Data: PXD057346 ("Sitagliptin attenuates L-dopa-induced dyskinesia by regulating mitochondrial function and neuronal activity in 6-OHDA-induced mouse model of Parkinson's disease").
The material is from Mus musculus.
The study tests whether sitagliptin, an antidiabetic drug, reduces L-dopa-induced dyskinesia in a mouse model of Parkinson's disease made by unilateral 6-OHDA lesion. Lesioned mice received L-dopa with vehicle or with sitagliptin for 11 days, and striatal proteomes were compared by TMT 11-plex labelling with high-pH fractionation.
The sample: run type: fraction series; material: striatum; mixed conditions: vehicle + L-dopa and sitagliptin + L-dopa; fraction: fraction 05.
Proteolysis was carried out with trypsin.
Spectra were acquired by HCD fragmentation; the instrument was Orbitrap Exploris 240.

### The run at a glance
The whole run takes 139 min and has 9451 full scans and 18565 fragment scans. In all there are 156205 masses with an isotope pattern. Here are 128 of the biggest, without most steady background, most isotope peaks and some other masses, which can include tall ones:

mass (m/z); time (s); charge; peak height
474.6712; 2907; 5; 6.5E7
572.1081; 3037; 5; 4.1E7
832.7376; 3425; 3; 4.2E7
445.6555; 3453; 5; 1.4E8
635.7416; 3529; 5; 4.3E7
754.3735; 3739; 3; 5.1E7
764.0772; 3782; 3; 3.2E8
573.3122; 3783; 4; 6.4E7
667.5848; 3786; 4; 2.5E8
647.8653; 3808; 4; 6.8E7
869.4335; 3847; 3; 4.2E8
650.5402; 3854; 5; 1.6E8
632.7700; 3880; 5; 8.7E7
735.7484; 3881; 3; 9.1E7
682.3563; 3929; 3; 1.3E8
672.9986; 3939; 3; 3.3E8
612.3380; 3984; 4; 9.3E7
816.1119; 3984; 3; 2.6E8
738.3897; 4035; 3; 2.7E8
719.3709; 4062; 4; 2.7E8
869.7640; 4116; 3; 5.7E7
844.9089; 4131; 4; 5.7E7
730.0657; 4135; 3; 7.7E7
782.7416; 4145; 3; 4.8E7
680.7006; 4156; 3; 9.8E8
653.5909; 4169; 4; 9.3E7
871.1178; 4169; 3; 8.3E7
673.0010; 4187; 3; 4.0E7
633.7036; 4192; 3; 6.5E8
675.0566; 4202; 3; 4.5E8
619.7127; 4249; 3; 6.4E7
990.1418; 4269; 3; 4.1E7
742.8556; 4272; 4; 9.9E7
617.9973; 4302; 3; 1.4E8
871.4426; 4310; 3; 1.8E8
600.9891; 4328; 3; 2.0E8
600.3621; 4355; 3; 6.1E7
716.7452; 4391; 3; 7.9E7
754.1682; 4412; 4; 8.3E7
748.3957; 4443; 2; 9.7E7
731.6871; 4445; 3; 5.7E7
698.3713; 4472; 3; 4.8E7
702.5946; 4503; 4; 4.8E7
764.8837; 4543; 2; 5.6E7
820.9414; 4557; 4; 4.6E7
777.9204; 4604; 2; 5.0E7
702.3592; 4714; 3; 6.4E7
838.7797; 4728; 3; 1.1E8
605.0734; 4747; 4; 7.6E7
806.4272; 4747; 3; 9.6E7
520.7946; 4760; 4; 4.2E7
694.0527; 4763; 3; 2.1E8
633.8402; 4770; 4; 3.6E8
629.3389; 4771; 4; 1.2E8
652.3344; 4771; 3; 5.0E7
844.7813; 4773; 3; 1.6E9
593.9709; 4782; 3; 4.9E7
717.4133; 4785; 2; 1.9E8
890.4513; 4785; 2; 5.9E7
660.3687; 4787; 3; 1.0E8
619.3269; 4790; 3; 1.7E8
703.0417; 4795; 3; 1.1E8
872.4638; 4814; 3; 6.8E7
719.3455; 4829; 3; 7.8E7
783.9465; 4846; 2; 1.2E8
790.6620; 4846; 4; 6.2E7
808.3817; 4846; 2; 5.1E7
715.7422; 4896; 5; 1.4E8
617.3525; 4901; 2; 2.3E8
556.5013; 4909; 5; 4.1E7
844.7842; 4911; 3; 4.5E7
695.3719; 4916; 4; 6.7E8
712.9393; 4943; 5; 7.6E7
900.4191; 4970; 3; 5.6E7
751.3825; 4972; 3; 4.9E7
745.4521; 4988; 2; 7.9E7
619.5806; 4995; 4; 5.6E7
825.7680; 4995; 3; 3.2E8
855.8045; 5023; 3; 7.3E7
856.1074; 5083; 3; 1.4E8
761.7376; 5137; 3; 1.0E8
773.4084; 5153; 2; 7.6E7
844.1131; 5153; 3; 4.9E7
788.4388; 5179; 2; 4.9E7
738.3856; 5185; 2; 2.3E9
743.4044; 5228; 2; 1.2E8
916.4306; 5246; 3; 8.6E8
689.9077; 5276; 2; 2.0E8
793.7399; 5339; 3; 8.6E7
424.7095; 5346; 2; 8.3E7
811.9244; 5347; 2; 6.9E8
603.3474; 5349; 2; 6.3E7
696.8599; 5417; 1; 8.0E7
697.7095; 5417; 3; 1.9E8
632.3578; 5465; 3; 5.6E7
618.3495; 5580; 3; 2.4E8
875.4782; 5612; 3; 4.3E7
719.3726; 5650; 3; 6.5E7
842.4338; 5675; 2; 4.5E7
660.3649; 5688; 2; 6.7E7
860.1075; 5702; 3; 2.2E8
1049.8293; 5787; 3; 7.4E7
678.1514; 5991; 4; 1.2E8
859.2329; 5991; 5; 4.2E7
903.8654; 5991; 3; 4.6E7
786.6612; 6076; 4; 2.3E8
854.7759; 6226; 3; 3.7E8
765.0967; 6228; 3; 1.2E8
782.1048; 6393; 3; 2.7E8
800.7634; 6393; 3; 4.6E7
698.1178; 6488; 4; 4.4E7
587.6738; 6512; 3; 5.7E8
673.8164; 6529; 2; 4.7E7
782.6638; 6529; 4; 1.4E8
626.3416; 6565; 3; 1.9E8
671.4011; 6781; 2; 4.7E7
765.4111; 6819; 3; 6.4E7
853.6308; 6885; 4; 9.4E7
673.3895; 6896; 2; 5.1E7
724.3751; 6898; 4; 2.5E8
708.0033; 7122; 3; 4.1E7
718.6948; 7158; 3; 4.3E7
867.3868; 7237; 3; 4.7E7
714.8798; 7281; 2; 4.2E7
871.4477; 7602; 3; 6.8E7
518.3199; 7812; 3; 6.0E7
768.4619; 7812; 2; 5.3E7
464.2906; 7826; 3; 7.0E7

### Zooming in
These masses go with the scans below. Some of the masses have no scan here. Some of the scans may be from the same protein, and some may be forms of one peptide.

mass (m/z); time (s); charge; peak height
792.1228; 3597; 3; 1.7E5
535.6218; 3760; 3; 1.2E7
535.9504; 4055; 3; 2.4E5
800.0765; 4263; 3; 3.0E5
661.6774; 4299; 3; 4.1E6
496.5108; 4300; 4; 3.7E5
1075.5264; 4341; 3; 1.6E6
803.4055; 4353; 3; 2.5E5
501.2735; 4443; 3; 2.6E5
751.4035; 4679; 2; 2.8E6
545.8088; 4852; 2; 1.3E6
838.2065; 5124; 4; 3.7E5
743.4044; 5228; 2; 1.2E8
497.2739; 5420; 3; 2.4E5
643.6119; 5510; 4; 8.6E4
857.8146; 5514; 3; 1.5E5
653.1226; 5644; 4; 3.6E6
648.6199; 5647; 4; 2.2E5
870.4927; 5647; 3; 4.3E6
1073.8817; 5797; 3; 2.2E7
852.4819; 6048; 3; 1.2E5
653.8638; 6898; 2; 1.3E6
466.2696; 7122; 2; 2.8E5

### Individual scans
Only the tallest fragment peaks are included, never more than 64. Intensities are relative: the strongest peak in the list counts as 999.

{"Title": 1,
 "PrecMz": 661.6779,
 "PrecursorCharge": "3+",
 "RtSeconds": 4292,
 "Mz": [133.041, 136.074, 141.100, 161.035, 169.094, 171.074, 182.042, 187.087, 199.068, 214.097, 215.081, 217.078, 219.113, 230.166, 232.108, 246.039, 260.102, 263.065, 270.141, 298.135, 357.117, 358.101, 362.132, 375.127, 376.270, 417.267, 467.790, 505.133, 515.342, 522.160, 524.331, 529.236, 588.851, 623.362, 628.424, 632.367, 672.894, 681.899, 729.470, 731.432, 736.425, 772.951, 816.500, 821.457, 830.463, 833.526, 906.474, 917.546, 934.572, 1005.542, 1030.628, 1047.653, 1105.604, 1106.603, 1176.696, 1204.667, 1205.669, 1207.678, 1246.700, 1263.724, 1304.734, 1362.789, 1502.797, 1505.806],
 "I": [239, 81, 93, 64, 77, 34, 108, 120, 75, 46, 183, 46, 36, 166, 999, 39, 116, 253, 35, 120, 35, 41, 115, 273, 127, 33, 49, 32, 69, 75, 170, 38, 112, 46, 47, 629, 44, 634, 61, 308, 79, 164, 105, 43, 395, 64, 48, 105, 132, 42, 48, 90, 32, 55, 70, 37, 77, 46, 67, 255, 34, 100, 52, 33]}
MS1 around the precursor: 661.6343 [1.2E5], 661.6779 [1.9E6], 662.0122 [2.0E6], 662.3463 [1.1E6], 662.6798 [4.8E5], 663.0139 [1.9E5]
Peptide: C[+57.0215]VDM[+15.9949]VVSELTSTIRK[+229.1629] [99%]
Protein: a variant or close relative of Dynamin-1 (Dnm1, P39053)
Identified fragments: 133.041 = a1; 199.068 = int SE-18; 217.078 = int SE; 230.166 = whole tag; 232.108 = a2; 260.102 = b2; 263.065 = int DM[+15.9949]; 357.117 = b3-18; 362.132 = int VDM[+15.9949]; 375.127 = b3; 376.270 = y1; 417.267 = y5^2; 467.790 = y6^2; 515.342 = y2-17; 522.160 = b4; 524.331 = y7^2; 588.851 = y8^2; 623.362 = y9-18^2; 628.424 = y3-17; 632.367 = y9^2; 672.894 = y10-18^2; 681.899 = y10^2; 729.470 = y4-17; 731.432 = y11^2; 816.500 = y5-17; 833.526 = y5; 917.546 = y6-17; 934.572 = y6; 1030.628 = y7-17; 1047.653 = y7; 1176.696 = y8; 1246.700 = y9-17; 1263.724 = y9; 1362.789 = y10

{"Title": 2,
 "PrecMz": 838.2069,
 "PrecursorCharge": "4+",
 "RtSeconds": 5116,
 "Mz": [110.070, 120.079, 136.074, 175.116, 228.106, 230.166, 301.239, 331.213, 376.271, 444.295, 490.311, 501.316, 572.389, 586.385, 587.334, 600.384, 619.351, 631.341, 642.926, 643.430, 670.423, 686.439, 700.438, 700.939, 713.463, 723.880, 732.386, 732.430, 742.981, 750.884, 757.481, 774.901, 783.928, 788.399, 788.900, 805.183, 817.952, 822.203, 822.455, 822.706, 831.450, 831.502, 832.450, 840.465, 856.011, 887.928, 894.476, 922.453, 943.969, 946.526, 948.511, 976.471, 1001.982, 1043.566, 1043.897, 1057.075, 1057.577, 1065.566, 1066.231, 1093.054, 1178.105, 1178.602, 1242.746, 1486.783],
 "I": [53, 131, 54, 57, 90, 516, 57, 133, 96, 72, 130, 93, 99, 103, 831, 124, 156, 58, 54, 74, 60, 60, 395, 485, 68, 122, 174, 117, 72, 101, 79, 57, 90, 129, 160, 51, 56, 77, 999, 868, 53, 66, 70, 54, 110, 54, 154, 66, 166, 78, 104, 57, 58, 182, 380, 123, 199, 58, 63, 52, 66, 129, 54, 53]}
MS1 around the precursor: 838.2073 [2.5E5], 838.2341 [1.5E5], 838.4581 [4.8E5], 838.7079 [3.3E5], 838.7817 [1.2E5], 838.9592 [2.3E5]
Peptide: [+229.1629]-TIGVITK[+229.1629]LDLM[+15.9949]DEGTDARDVLENK[+229.1629] [99%]
Protein: Dynamin-1 (Dnm1, P39053) (or a close relative)
Identified fragments: 230.166 = whole tag; 331.213 = b1; 376.271 = y1; 444.295 = b2; 490.311 = y2; 501.316 = b3; 572.389 = a4; 586.385 = b7^2; 587.334 = y8^2; 600.384 = b4; 619.351 = y3; 642.926 = b8^2; 643.430 = b8^2 13C; 700.438 = b9^2; 700.939 = b9^2 13C; 713.463 = b5; 723.880 = y11^2; 732.430 = y4; 788.399 = y12^2; 788.900 = y12^2 13C; 822.203 = parent-64^4; 831.502 = y5; 946.526 = y6

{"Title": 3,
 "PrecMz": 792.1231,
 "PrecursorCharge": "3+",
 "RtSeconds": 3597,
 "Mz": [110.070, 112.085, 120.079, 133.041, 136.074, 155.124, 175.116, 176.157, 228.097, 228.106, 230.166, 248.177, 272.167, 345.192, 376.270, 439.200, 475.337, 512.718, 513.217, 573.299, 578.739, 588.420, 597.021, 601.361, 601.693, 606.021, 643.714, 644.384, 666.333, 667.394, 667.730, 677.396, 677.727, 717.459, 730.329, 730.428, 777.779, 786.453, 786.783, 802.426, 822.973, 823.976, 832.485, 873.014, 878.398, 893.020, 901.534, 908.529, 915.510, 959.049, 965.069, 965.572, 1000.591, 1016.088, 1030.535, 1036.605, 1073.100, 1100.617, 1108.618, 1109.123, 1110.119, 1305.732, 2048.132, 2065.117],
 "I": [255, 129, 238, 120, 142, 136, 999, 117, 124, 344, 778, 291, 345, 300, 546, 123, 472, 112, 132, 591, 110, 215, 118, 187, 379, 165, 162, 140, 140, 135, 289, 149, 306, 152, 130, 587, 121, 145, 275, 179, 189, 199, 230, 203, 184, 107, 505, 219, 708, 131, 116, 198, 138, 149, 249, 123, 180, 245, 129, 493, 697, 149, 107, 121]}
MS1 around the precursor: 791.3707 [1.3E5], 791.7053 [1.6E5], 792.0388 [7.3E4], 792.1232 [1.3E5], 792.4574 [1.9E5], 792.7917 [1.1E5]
Peptide: [+229.1629]-DIDGK[+229.1629]K[+229.1629]DITAALAAER [99%]
Protein: Dynamin-1 (Dnm1, P39053)
Identified fragments: 112.085 = Imm-R-17; 175.116 = y1; 230.166 = whole tag; 345.192 = b1; 573.299 = b3; 601.361 = y13^3; 601.693 = y13^3 13C; 677.396 = y15^3; 677.727 = y15^3 13C; 730.428 = b7^2; 786.453 = parent-17^3; 786.783 = parent-17^3 13C; 802.426 = y8; 873.014 = b10^2; 893.020 = y13-17^2; 901.534 = y13^2; 908.529 = b11^2; 915.510 = y9; 959.049 = y14^2; 965.069 = b12^2; 965.572 = b12^2 13C; 1000.591 = b13^2; 1030.535 = y10; 1100.617 = b15^2
Probable second peptide in the scan: [+229.1629]-HM[+15.9949]SEFM[+15.9949]EC[+57.0215]NLDELVK[+229.1629] [z=3] - 376.270 = y1; 475.337 = y2; 588.420 = y3; 717.459 = y4; 730.329 = b4; 832.485 = y5

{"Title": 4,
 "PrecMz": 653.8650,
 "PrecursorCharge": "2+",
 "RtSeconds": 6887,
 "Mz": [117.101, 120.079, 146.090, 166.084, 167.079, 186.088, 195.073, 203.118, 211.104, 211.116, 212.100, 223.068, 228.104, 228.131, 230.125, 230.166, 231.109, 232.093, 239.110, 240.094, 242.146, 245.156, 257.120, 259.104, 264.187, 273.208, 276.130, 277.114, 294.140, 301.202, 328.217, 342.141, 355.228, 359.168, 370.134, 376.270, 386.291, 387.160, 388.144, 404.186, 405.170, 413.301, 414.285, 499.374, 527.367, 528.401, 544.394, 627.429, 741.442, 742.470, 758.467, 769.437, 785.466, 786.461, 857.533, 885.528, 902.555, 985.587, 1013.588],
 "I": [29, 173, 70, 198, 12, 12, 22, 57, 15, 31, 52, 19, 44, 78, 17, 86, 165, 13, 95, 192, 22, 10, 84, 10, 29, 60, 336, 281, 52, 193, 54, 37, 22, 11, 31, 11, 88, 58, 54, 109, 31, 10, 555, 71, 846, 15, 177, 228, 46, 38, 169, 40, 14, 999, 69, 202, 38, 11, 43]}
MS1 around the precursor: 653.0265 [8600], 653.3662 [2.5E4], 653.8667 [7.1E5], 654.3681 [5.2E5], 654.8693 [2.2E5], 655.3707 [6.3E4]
Peptide: [+229.1629]-ALLQMVQQF [99%]
Protein: Dynamin-1 (Dnm1, P39053) (or a close relative)
Identified fragments: 120.079 = Imm-F; 166.084 = y1; 228.131 = int VQ; 230.166 = whole tag; 242.146 = int LQ; 257.120 = int QQ; 273.208 = a1; 276.130 = y2-18; 277.114 = y2-17; 294.140 = y2; 301.202 = b1; 355.228 = int LLQ; 359.168 = int QMV; 386.291 = a2; 404.186 = y3-18; 405.170 = y3-17; 414.285 = b2; 499.374 = a3; 527.367 = b3; 758.467 = a5; 769.437 = b5-17; 786.461 = b5; 857.533 = a6; 885.528 = b6; 985.587 = a7; 1013.588 = b7

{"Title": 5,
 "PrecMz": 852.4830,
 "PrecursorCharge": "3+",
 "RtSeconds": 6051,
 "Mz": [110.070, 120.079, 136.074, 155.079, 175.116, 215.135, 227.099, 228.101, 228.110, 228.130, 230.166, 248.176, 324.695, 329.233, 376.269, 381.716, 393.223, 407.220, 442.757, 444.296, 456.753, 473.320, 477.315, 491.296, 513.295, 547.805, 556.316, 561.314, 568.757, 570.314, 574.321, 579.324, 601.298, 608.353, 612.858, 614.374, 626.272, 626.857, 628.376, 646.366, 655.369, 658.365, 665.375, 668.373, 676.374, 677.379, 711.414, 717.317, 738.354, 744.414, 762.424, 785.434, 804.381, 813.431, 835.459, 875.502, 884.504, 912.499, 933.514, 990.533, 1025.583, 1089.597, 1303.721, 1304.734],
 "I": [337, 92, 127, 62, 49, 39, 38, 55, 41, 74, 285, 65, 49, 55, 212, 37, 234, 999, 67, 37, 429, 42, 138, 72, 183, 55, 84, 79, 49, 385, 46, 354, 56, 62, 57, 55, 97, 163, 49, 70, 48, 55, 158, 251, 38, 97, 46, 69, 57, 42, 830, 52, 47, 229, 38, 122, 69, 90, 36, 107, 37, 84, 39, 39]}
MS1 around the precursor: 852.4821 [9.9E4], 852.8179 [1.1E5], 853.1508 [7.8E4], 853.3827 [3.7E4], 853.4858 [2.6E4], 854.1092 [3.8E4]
Peptide: [+229.1629]-VYSPHVLNLTLVDLPGMTK[+229.1629] [99%]
Protein: Dynamin-1 (Dnm1, P39053)
Identified fragments: 110.070 = Imm-H; 136.074 = Imm-Y; 155.079 = int PG; 215.135 = int LT; 228.130 = int LN; 230.166 = whole tag; 329.233 = b1; 376.269 = y1; 381.716 = y5^2; 407.220 = b5^2; 456.753 = b6^2; 477.315 = y2; 513.295 = b7^2; 561.314 = b3-18; 570.314 = b8^2; 579.324 = b3; 608.353 = y3; 626.857 = b9^2; 658.365 = b4-18; 665.375 = y4; 668.373 = b10-18^2; 676.374 = b4; 677.379 = b10^2; 744.414 = y5-18; 762.424 = y5; 785.434 = a5; 813.431 = b5; 875.502 = y6; 884.504 = a6; 912.499 = b6; 990.533 = y7; 1025.583 = b7; 1089.597 = y8; 1303.721 = y10; 1304.734 = y10 13C

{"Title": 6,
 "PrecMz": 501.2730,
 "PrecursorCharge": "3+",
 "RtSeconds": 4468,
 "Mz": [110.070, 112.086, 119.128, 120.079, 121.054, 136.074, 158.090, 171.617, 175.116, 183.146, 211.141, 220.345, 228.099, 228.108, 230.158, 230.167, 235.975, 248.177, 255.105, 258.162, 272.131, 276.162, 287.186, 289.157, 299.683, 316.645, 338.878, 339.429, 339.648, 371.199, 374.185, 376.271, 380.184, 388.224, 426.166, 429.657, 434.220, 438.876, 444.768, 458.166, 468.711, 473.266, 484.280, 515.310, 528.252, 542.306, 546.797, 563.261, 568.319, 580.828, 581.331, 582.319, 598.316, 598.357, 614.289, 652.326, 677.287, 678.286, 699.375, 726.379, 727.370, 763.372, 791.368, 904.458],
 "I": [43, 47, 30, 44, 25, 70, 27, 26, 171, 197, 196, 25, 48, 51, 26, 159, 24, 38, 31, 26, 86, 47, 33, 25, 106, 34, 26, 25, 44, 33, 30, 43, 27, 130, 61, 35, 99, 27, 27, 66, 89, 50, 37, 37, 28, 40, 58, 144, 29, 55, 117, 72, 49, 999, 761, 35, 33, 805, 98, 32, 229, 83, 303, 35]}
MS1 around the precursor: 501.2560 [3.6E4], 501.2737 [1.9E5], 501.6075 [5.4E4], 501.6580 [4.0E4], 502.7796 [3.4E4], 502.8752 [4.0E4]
Peptide: [+229.1629]-GM[+15.9949]EDLIPLVNR [99%]
Protein: Dynamin-1 (Dnm1, P39053)
Identified fragments: 112.086 = Imm-R-17; 158.090 = y1-17; 175.116 = y1; 183.146 = int IP-28; 211.141 = int IP; 230.167 = whole tag; 272.131 = y2-17; 287.186 = b1; 289.157 = y2; 299.683 = y5^2; 371.199 = y3-17; 388.224 = y3; 434.220 = b2; 484.280 = y4-17; 563.261 = b3; 581.331 = y5-17; 598.357 = y5; 614.289 = b4-64; 678.286 = b4; 727.370 = b5-64; 763.372 = a5; 791.368 = b5; 904.458 = b6

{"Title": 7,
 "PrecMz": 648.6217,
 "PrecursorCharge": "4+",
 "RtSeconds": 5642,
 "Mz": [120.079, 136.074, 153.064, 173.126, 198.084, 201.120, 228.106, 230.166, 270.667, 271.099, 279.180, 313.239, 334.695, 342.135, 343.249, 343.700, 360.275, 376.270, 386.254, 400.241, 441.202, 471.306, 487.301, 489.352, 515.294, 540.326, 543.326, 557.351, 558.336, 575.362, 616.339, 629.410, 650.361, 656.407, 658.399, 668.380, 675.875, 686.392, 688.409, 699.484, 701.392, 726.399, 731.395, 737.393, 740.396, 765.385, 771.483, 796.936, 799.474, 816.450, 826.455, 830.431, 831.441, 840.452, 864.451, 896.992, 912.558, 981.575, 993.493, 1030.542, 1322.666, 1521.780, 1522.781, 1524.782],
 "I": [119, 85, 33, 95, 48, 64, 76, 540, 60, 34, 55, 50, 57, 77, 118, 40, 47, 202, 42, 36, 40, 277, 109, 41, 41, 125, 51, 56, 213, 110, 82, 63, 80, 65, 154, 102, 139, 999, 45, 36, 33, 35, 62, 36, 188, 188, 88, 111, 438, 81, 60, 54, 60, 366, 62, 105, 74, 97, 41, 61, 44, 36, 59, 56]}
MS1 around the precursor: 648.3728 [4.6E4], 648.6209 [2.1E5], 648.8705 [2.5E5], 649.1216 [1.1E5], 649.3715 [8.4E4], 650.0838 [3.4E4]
Peptide: [+229.1629]-LQSQLLSIEK[+229.1629]EVDE[-18.0106]YK[+229.1629] [60%] / [+229.1629]-LQSQLLSIEK[+229.1629]EVD[-18.0106]EYK[+229.1629] [25%] / something unlisted [15%]
The fragments leave the site open.
Protein: Dynamin-1 (Dnm1, P39053)
Identified fragments (top candidate): 136.074 = Imm-Y; 173.126 = int LS-28; 201.120 = int LS; 230.166 = whole tag; 343.249 = b1; 376.270 = y1; 471.306 = b2; 487.301 = int EK[+229.1629]; 540.326 = b3-18; 558.336 = b3; 616.339 = int EK[+229.1629]E; 650.361 = y3; 658.399 = a4; 668.380 = b4-18; 675.875 = y7^2; 686.392 = b4; 701.392 = int K[+229.1629]EVD; 731.395 = y8-18^2; 740.396 = y8^2; 765.385 = y4; 771.483 = a5; 796.936 = y9^2; 799.474 = b5; 831.441 = y10-18^2; 840.452 = y10^2; 864.451 = y5; 896.992 = y11^2; 912.558 = b6; 981.575 = b7-18; 993.493 = y6

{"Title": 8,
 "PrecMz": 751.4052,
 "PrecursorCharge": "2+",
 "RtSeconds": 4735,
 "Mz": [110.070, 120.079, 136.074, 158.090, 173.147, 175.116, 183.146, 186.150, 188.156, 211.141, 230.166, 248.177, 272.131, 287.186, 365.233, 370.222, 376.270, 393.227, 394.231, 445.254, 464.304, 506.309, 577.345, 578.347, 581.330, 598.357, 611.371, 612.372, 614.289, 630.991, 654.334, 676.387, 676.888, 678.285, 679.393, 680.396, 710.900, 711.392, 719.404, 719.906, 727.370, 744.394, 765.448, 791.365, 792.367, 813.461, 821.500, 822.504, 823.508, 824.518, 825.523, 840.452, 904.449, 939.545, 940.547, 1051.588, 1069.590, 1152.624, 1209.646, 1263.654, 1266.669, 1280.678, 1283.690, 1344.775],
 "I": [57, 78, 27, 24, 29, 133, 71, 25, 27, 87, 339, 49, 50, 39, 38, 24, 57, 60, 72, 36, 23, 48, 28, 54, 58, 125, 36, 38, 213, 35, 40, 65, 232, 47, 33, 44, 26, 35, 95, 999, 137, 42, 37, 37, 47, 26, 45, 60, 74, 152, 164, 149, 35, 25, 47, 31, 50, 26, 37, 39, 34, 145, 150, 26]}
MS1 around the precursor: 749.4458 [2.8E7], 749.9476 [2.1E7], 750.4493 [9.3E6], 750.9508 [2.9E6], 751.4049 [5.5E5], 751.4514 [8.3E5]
The same neutral mass as scan 6, at another charge, but 4 min later. Shared peaks include scan 6's b1, b4, b5, b6, y1 and y5.
Peptide: [+229.1629]-GM[+15.9949]EDLIPLVNR [90%]
Protein: Dynamin-1 (Dnm1, P39053)
Identified fragments: 158.090 = y1-17; 175.116 = y1; 230.166 = whole tag; 272.131 = y2-17; 287.186 = b1; 370.222 = b2-64; 581.330 = y5-17; 598.357 = y5; 614.289 = b4-64; 678.285 = b4; 719.404 = parent-64^2; 727.370 = b5-64; 791.365 = b5; 824.518 = y7; 840.452 = b6-64; 904.449 = b6; 939.545 = y8

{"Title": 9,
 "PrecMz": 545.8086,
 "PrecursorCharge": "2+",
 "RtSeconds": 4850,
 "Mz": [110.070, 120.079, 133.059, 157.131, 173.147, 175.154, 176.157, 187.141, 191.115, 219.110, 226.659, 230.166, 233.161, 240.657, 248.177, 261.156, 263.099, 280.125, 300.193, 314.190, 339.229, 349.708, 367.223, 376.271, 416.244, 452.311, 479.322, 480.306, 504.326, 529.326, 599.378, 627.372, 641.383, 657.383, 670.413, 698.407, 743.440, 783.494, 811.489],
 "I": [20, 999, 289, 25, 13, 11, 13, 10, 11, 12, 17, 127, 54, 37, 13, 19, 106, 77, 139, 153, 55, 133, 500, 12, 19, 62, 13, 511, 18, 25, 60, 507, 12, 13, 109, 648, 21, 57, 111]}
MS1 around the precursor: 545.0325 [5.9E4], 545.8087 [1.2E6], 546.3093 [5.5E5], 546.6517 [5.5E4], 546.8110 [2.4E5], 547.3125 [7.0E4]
Peptide: [+229.1629]-HIFALFN [98%]
Protein: Dynamin-1 (Dnm1, P39053)
Identified fragments: 110.070 = Imm-H; 120.079 = Imm-F; 133.059 = y1; 191.115 = int FA-28; 219.110 = int FA; 230.166 = whole tag; 233.161 = int IF-28; 261.156 = int IF; 263.099 = y2-17; 280.125 = y2; 339.229 = a1; 349.708 = b4^2; 367.223 = b1; 452.311 = a2; 480.306 = b2; 599.378 = a3; 627.372 = b3; 670.413 = a4; 698.407 = b4; 783.494 = a5; 811.489 = b5

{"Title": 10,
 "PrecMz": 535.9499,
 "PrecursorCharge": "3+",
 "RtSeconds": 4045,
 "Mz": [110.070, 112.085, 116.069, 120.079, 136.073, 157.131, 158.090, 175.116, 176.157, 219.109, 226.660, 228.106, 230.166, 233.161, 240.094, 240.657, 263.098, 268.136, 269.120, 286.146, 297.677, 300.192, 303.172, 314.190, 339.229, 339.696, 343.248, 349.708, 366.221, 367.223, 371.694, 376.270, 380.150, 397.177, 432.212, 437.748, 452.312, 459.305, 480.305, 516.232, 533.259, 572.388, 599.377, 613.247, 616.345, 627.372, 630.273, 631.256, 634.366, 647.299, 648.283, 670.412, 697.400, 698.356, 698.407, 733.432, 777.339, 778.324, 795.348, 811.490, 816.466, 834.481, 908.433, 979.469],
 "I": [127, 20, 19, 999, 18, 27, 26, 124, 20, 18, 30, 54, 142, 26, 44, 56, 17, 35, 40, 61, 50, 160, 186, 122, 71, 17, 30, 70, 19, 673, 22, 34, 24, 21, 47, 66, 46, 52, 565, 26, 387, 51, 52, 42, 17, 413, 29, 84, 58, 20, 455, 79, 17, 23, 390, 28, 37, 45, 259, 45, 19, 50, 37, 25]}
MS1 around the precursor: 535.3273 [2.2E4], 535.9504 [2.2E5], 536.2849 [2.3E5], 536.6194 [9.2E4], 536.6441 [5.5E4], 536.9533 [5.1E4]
Against scan 9, the neutral mass is about 515.23 Da heavier. The peaks in common include that scan's b1, b2, b3, b4, b4^2 and b5. Moved by the same mass: that scan's y1 to 648.283 (y5 here), y2 to 795.348 (y6 here).
Peptide: [+229.1629]-HIFALFN[+0.9840]TEQR [99%]
Protein: Dynamin-1 (Dnm1, P39053)
Identified fragments: 110.070 = Imm-H; 112.085 = Imm-R-17; 120.079 = Imm-F; 158.090 = y1-17; 175.116 = y1; 219.109 = int FA; 230.166 = whole tag; 240.657 = b2^2; 263.098 = int FN[+0.9840]; 286.146 = y2-17; 303.172 = y2; 314.190 = b3^2; 339.229 = a1; 349.708 = b4^2; 367.223 = b1; 432.212 = y3; 452.312 = a2; 480.305 = b2; 516.232 = y4-17; 533.259 = y4; 599.377 = a3; 627.372 = b3; 630.273 = y5-18; 631.256 = y5-17; 648.283 = y5; 670.412 = a4; 698.407 = b4; 777.339 = y6-18; 778.324 = y6-17; 795.348 = y6; 811.490 = b5; 908.433 = y7; 979.469 = y8

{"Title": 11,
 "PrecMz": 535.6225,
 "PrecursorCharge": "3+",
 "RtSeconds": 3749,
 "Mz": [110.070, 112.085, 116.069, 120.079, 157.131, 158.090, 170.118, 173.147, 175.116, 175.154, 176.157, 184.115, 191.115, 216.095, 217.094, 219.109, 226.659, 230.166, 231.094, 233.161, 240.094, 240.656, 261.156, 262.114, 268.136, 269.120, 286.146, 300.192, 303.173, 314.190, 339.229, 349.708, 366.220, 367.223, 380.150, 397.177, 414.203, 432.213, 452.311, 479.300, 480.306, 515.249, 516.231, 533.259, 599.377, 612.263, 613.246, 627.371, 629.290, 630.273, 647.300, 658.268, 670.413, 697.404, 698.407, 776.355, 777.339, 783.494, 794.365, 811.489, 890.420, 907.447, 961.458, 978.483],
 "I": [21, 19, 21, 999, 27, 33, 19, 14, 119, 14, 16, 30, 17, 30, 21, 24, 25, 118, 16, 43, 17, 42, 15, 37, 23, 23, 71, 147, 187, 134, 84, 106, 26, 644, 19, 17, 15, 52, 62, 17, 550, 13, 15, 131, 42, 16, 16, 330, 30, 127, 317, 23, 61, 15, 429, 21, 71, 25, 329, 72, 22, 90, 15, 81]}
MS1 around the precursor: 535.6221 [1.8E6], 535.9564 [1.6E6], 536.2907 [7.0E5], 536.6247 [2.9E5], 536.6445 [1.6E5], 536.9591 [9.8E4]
Relative to scan 10, this peptide measures about 0.98 Da lighter. The peaks in common include that scan's b3^2, b4, b4^2, b5, y1, y2, y3 and y4. Shifted by that mass: that scan's y5 to 647.300, y6 to 794.365, y7 to 907.447, y8 to 978.483.
Peptide: [+229.1629]-HIFALFNTEQR [99%]
Protein: Dynamin-1 (Dnm1, P39053)
Identified fragments: 110.070 = Imm-H; 112.085 = Imm-R-17; 120.079 = Imm-F; 158.090 = y1-17; 175.116 = y1; 184.115 = b1^2; 191.115 = int FA-28; 216.095 = int NT; 219.109 = int FA; 230.166 = whole tag; 231.094 = int TE; 233.161 = int IF-28; 240.656 = b2^2; 261.156 = int IF; 262.114 = int FN; 286.146 = y2-17; 303.173 = y2; 314.190 = b3^2; 339.229 = a1; 349.708 = b4^2; 367.223 = b1; 414.203 = y3-18; 432.213 = y3; 452.311 = a2; 480.306 = b2; 515.249 = y4-18; 516.231 = y4-17; 533.259 = y4; 599.377 = a3; 627.371 = b3; 629.290 = y5-18; 630.273 = y5-17; 647.300 = y5; 670.413 = a4; 698.407 = b4; 776.355 = y6-18; 777.339 = y6-17; 783.494 = a5; 794.365 = y6; 811.489 = b5; 890.420 = y7-17; 907.447 = y7; 961.458 = y8-17; 978.483 = y8

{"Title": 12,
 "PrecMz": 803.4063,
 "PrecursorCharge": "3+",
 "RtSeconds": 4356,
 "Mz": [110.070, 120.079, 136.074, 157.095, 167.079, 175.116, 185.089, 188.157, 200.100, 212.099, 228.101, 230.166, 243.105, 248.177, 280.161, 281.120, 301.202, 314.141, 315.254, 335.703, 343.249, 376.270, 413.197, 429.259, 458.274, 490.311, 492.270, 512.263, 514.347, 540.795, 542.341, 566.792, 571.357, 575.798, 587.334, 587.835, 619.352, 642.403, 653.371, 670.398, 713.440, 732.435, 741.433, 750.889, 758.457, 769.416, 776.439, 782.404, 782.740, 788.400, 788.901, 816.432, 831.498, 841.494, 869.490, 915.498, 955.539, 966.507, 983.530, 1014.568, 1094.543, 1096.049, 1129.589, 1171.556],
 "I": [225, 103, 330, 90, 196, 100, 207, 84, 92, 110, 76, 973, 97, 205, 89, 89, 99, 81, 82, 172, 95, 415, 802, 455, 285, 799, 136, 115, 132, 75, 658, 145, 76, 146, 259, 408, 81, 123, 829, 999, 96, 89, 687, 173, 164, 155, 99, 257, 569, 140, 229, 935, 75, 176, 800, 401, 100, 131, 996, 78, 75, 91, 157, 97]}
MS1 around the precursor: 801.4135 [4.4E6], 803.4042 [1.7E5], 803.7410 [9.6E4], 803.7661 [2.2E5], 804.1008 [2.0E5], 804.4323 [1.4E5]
Relative to scan 2, this peptide measures about 941.60 Da lighter. Recurring here: that scan's y1, y2, y3, y4, y5, y8^2 and y12^2.
Peptide: [+229.1629]-LDLM[+15.9949]DEGTDARDVLENK[+229.1629] [90%]
Protein: Dynamin-1 (Dnm1, P39053) (or a close relative)
Identified fragments: 230.166 = whole tag; 315.254 = a1; 343.249 = b1; 376.270 = y1; 458.274 = b2; 490.311 = y2; 571.357 = b3; 587.334 = y8^2; 619.352 = y3; 732.435 = y4; 769.416 = b5-64; 788.400 = y12^2; 788.901 = y12^2 13C; 831.498 = y5; 1171.556 = b9-64

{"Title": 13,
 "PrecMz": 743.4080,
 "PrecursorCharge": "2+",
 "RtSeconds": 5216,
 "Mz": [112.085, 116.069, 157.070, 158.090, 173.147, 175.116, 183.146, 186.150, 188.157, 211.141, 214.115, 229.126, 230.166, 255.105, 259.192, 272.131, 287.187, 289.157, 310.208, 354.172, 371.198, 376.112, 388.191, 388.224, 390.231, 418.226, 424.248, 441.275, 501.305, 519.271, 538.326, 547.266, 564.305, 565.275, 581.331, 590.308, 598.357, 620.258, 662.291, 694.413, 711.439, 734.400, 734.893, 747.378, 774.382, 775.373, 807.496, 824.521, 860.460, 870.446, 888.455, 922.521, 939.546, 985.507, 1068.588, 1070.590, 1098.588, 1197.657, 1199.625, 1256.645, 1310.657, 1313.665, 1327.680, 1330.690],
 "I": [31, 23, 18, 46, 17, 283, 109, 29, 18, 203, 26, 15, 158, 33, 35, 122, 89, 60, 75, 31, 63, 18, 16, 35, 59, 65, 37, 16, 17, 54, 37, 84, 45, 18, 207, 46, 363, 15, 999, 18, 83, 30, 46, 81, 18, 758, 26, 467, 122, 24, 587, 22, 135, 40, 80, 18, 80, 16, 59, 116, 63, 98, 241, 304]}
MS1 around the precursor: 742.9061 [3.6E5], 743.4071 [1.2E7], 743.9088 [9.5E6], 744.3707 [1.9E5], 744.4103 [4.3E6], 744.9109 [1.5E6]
Compared with scan 8, the neutral mass is about 15.99 Da lighter. Recurring here: that scan's b1, y1, y5, y7 and y8. Moved by the same mass: scan 8's b4 to 662.291, b5 to 775.373, b6 to 888.455.
Peptide: [+229.1629]-GMEDLIPLVNR [99%]
Protein: Dynamin-1 (Dnm1, P39053)
Identified fragments: 112.085 = Imm-R-17; 158.090 = y1-17; 175.116 = y1; 183.146 = int IP-28; 211.141 = int IP; 214.115 = int VN; 230.166 = whole tag; 259.192 = a1; 272.131 = y2-17; 287.187 = b1; 289.157 = y2; 310.208 = int PLV; 371.198 = y3-17; 376.112 = int MED; 388.224 = y3; 390.231 = a2; 418.226 = b2; 424.248 = int PLVN; 501.305 = y4; 519.271 = a3; 547.266 = b3; 581.331 = y5-17; 598.357 = y5; 662.291 = b4; 694.413 = y6-17; 711.439 = y6; 734.400 = parent-18^2; 734.893 = parent-17^2; 747.378 = a5; 775.373 = b5; 807.496 = y7-17; 824.521 = y7; 860.460 = a6; 870.446 = b6-18; 888.455 = b6; 922.521 = y8-17; 939.546 = y8; 985.507 = b7; 1068.588 = y9; 1070.590 = a8; 1098.588 = b8; 1197.657 = b9; 1199.625 = y10

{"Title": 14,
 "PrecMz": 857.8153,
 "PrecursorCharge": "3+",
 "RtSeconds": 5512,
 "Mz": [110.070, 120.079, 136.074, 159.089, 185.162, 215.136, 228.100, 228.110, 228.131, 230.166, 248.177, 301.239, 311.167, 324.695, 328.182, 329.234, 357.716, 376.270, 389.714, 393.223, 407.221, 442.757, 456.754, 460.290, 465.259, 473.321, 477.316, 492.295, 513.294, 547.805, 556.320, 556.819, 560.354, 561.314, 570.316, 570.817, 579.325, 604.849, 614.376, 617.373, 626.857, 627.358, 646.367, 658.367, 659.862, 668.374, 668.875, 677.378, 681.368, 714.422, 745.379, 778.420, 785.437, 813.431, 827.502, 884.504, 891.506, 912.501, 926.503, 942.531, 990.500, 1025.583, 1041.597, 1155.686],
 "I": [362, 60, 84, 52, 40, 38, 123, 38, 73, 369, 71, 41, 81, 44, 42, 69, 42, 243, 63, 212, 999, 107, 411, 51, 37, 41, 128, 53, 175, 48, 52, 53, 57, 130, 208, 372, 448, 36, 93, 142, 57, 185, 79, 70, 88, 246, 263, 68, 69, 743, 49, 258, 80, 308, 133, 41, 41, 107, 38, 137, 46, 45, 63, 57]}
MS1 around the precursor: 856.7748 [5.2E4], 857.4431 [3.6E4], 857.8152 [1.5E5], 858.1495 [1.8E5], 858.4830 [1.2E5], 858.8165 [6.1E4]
Relative to scan 5, the neutral mass is about 16.00 Da heavier. Shared peaks include that scan's b6^2, b7, b7^2, b8^2, b9^2, b10^2, y1 and y2. Shifted by that mass, divided by the ion's charge: scan 5's y4 to 681.368, y5 to 778.420, y5^2 to 389.714, y6 to 891.506.
Peptide: [+229.1629]-VYSPHVLNLTLVDLPGM[+15.9949]TK[+229.1629] [99%]
Protein: Dynamin-1 (Dnm1, P39053)
Identified fragments: 110.070 = Imm-H; 136.074 = Imm-Y; 215.136 = int LT; 228.131 = int LN; 230.166 = whole tag; 301.239 = a1; 328.182 = int LVD; 329.234 = b1; 357.716 = y5-64^2; 376.270 = y1; 389.714 = y5^2; 407.221 = b5^2; 456.754 = b6^2; 460.290 = y2-17; 477.316 = y2; 492.295 = b2; 513.294 = b7^2; 560.354 = y3-64; 561.314 = b3-18; 570.316 = b8^2; 579.325 = b3; 617.373 = y4-64; 626.857 = b9^2; 658.367 = b4-18; 668.374 = b10-18^2; 668.875 = b10-18^2 13C; 677.378 = b10^2; 681.368 = y4; 714.422 = y5-64; 778.420 = y5; 785.437 = a5; 813.431 = b5; 827.502 = y6-64; 884.504 = a6; 891.506 = y6; 912.501 = b6; 942.531 = y7-64; 1025.583 = b7; 1041.597 = y8-64

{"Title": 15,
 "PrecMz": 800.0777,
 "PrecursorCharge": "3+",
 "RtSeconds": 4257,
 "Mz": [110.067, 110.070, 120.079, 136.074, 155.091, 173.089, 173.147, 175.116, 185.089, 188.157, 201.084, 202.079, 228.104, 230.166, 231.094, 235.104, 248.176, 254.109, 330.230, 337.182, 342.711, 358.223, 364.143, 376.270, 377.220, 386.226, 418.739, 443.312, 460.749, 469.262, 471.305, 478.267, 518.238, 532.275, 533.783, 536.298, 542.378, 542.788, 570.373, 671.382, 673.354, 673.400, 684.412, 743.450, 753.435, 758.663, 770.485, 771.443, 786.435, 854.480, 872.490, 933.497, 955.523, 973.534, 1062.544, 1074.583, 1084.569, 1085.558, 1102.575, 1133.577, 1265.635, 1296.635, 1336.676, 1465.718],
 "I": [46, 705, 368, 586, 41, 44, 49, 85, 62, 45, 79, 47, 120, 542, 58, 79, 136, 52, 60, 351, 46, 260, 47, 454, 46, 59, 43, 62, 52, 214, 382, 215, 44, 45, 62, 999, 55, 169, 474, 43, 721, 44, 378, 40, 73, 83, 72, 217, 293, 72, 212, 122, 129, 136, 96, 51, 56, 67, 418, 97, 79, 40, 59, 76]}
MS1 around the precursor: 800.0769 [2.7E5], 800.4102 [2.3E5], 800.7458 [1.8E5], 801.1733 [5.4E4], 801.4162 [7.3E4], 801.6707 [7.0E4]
Peptide: [+229.1629]-QLVNSTTEYAEFLHC[+57.0215]K[+229.1629] [99%]
Protein: Dynamin-1 (Dnm1, P39053)
Identified fragments: 110.070 = Imm-H; 120.079 = Imm-F; 136.074 = Imm-Y; 173.089 = int AE-28; 201.084 = int AE; 202.079 = int NS; 230.166 = whole tag; 231.094 = int TE; 235.104 = int YA; 330.230 = a1; 337.182 = y3^2; 358.223 = b1; 364.143 = int EYA; 376.270 = y1; 443.312 = a2; 471.305 = b2; 536.298 = y2; 542.378 = a3; 570.373 = b3; 673.354 = y3; 684.412 = b4; 743.450 = a5; 753.435 = b5-18; 771.443 = b5; 786.435 = y4; 854.480 = b6-18; 872.490 = b6; 933.497 = y5; 955.523 = b7-18; 973.534 = b7; 1062.544 = y6; 1074.583 = a8; 1084.569 = b8-18; 1085.558 = b8-17; 1102.575 = b8; 1133.577 = y7; 1265.635 = b9; 1296.635 = y8; 1336.676 = b10; 1465.718 = b11

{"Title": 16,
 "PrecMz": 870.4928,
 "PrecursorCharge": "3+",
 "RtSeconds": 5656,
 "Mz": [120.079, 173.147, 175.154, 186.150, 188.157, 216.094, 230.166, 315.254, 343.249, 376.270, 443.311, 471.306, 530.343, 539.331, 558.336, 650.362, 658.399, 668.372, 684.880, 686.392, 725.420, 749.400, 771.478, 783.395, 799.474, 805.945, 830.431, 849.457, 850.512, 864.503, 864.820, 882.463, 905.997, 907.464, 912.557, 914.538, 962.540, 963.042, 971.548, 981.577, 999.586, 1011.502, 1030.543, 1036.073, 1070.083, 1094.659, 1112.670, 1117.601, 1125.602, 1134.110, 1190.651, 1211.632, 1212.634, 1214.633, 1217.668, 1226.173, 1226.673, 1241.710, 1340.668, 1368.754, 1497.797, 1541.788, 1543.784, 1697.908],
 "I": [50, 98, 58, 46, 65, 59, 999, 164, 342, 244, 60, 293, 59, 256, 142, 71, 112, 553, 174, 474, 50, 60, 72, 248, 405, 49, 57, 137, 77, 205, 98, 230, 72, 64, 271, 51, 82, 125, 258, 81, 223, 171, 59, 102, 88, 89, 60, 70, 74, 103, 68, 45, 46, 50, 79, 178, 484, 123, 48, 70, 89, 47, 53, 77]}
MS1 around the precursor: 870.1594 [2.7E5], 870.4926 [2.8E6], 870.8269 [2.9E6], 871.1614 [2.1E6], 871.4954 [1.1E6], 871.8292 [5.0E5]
Peptide: [+229.1629]-LQSQLLSIEK[+229.1629]EVDEYK[+229.1629] [99%]
Protein: Dynamin-1 (Dnm1, P39053)
Identified fragments: 216.094 = int QS; 230.166 = whole tag; 315.254 = a1; 343.249 = b1; 376.270 = y1; 443.311 = a2; 471.306 = b2; 530.343 = a3; 539.331 = y2; 558.336 = b3; 650.362 = y3-18; 658.399 = a4; 668.372 = y3; 684.880 = y7^2; 686.392 = b4; 749.400 = y8^2; 771.478 = a5; 783.395 = y4; 799.474 = b5; 805.945 = y9^2; 849.457 = y10^2; 864.503 = b11^2; 864.820 = parent-17^3; 882.463 = y5; 905.997 = y11^2; 912.557 = b6; 962.540 = y12^2; 963.042 = b13-17^2; 971.548 = b13^2; 981.577 = b7-18; 999.586 = b7; 1011.502 = y6; 1036.073 = b14^2; 1070.083 = y14^2; 1094.659 = b8-18; 1112.670 = b8; 1117.601 = b15^2; 1125.602 = y15-17^2; 1134.110 = y15^2; 1241.710 = b9; 1368.754 = y7; 1497.797 = y8; 1697.908 = y10

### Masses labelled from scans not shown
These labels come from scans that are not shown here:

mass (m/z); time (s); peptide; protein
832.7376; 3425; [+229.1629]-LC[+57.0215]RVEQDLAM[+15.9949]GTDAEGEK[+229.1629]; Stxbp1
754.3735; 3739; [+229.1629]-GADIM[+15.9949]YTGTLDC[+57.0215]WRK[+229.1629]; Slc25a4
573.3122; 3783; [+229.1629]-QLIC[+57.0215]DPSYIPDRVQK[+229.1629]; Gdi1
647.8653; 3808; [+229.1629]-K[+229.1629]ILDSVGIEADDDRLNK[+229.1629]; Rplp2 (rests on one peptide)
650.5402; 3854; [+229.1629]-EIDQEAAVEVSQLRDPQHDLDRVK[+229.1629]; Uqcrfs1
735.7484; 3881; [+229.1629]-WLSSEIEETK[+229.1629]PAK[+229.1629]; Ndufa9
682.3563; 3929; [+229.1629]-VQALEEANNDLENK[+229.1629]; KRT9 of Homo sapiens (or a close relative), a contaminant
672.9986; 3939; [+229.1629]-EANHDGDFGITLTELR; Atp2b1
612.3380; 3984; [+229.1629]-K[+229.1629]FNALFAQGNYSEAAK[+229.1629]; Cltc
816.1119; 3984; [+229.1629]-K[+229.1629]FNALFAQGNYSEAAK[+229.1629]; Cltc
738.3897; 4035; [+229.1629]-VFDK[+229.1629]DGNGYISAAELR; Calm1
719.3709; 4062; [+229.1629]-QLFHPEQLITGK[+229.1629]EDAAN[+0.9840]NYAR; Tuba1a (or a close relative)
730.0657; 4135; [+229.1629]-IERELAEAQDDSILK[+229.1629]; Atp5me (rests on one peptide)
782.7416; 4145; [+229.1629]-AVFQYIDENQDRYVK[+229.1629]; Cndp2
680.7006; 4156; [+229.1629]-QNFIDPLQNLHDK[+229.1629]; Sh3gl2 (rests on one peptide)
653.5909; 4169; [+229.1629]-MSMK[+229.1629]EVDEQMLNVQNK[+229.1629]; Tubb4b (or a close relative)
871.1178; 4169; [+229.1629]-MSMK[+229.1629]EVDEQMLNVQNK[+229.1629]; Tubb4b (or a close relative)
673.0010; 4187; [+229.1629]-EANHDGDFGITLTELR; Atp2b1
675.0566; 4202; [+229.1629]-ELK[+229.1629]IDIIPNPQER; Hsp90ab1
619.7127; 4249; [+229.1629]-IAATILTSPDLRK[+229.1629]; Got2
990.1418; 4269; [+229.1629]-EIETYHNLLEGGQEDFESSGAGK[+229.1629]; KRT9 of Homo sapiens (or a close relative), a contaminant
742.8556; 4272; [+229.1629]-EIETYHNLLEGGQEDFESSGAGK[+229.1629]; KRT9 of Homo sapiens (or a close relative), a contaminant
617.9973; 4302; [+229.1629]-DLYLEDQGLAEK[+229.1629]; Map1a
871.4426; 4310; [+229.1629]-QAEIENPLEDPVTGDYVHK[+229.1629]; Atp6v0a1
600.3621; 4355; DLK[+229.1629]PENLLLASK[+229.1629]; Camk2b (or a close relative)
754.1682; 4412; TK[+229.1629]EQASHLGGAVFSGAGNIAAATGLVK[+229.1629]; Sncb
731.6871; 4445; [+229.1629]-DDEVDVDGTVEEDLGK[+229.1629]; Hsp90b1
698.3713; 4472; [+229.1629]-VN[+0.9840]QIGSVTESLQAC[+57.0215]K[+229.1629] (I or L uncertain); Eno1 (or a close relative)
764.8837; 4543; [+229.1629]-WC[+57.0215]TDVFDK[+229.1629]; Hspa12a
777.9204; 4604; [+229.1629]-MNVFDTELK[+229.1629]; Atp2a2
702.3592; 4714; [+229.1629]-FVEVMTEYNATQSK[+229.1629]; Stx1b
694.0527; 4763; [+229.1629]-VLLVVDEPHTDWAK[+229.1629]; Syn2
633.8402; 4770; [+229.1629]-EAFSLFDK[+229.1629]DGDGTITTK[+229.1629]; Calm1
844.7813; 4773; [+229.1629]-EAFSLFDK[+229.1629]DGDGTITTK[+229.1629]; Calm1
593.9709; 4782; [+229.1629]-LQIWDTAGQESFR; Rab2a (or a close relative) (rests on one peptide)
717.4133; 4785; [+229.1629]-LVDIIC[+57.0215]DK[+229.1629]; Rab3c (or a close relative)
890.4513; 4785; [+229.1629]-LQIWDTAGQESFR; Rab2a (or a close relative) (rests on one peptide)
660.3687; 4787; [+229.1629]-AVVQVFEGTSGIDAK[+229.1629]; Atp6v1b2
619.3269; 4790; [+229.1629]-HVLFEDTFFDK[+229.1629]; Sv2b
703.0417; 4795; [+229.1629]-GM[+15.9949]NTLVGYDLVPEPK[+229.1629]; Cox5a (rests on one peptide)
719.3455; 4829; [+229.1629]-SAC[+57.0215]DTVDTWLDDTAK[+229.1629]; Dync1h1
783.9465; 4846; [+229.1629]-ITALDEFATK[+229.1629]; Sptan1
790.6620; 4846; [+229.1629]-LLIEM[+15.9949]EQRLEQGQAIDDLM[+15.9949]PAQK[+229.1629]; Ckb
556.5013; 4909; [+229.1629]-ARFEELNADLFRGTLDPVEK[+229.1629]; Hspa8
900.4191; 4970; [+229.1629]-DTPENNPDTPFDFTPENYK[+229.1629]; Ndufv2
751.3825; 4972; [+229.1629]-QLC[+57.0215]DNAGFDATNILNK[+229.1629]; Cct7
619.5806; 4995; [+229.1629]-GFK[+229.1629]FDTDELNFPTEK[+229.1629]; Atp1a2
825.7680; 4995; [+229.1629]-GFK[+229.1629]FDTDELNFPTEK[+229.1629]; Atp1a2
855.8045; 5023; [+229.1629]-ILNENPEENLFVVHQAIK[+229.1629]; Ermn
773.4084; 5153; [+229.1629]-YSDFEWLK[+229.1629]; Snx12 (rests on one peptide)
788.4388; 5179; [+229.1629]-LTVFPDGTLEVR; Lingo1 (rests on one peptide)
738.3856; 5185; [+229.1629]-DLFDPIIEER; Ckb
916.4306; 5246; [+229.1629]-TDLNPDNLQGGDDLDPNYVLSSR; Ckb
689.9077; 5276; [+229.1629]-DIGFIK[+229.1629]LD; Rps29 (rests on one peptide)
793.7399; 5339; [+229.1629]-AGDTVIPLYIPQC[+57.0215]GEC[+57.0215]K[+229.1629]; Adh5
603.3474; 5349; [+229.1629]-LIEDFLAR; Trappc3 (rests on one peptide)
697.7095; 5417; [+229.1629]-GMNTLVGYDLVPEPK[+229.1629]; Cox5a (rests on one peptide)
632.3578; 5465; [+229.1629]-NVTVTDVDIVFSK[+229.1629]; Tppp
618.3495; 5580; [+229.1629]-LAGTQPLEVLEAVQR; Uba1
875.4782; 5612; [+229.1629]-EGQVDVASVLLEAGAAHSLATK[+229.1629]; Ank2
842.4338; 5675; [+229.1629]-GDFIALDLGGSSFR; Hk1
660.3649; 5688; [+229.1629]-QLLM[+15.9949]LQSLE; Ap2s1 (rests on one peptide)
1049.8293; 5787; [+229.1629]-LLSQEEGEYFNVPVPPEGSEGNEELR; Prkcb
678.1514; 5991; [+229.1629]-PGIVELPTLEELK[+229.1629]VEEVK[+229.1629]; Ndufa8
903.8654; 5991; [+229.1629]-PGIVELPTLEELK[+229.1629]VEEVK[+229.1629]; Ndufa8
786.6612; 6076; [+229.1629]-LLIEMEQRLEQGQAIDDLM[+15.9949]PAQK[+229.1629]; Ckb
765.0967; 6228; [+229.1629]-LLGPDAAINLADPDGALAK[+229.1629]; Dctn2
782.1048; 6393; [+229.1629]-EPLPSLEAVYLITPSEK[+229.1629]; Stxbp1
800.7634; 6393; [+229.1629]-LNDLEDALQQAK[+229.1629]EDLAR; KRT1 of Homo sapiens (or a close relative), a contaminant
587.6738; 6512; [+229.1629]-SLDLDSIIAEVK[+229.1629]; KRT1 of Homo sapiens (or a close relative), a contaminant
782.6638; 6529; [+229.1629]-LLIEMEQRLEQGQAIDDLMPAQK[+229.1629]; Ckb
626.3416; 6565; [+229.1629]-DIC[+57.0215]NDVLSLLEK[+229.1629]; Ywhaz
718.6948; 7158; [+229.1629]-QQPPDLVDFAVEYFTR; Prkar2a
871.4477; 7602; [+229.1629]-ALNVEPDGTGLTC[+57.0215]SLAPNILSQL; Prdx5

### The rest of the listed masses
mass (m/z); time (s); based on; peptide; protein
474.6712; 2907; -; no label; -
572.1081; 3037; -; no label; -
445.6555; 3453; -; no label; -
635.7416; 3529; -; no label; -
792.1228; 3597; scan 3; [+229.1629]-DIDGK[+229.1629]K[+229.1629]DITAALAAER; Dnm1
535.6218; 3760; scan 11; [+229.1629]-HIFALFNTEQR; Dnm1
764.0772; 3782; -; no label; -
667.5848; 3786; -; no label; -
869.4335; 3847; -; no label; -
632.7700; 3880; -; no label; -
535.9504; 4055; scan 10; [+229.1629]-HIFALFN[+0.9840]TEQR; Dnm1
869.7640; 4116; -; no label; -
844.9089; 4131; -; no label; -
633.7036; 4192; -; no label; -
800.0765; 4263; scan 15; [+229.1629]-QLVNSTTEYAEFLHC[+57.0215]K[+229.1629]; Dnm1
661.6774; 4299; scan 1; C[+57.0215]VDM[+15.9949]VVSELTSTIRK[+229.1629]; a variant or close relative of Dnm1
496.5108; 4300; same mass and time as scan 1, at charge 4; C[+57.0215]VDM[+15.9949]VVSELTSTIRK[+229.1629]; a variant or close relative of Dnm1
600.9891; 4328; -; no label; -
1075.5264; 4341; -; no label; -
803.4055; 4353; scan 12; [+229.1629]-LDLM[+15.9949]DEGTDARDVLENK[+229.1629]; Dnm1 (or a close relative)
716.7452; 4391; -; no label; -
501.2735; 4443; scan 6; [+229.1629]-GM[+15.9949]EDLIPLVNR; Dnm1
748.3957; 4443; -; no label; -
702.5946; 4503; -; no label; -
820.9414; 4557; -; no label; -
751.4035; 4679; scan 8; [+229.1629]-GM[+15.9949]EDLIPLVNR; Dnm1
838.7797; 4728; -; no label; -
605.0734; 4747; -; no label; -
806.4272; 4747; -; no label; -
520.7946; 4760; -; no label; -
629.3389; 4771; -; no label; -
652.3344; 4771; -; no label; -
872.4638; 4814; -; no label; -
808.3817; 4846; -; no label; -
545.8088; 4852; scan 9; [+229.1629]-HIFALFN; Dnm1
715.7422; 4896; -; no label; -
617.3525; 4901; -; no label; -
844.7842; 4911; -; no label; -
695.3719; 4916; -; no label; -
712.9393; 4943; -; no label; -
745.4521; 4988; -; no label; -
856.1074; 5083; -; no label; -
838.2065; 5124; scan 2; [+229.1629]-TIGVITK[+229.1629]LDLM[+15.9949]DEGTDARDVLENK[+229.1629]; Dnm1 (or a close relative)
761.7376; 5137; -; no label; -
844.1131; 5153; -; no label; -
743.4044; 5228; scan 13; [+229.1629]-GMEDLIPLVNR; Dnm1
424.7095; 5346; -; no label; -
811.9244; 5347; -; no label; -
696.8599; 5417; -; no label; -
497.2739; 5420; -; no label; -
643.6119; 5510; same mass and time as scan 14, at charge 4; [+229.1629]-VYSPHVLNLTLVDLPGM[+15.9949]TK[+229.1629]; Dnm1
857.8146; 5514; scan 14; [+229.1629]-VYSPHVLNLTLVDLPGM[+15.9949]TK[+229.1629]; Dnm1
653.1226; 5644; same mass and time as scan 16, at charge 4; [+229.1629]-LQSQLLSIEK[+229.1629]EVDEYK[+229.1629]; Dnm1
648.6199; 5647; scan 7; [+229.1629]-LQSQLLSIEK[+229.1629]EVDE[-18.0106]YK[+229.1629] (site uncertain); Dnm1
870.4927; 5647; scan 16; [+229.1629]-LQSQLLSIEK[+229.1629]EVDEYK[+229.1629]; Dnm1
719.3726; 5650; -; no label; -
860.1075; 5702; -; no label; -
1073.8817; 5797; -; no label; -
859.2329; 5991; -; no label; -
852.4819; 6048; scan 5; [+229.1629]-VYSPHVLNLTLVDLPGMTK[+229.1629]; Dnm1
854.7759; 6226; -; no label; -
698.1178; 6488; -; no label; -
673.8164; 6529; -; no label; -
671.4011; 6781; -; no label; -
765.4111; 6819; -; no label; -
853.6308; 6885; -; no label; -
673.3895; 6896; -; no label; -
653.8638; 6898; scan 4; [+229.1629]-ALLQMVQQF; Dnm1 (or a close relative)
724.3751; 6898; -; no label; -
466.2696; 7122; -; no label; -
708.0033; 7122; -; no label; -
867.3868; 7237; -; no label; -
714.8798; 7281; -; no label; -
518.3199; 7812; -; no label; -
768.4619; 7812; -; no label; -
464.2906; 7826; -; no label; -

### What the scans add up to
- Scans 1, 2, 3, 4, 5, 6, 7, 8, 9, 10, 11, 12, 13, 14, 15 and 16: 11 peptides of Dynamin-1 (Dnm1, P39053) or of its close relatives.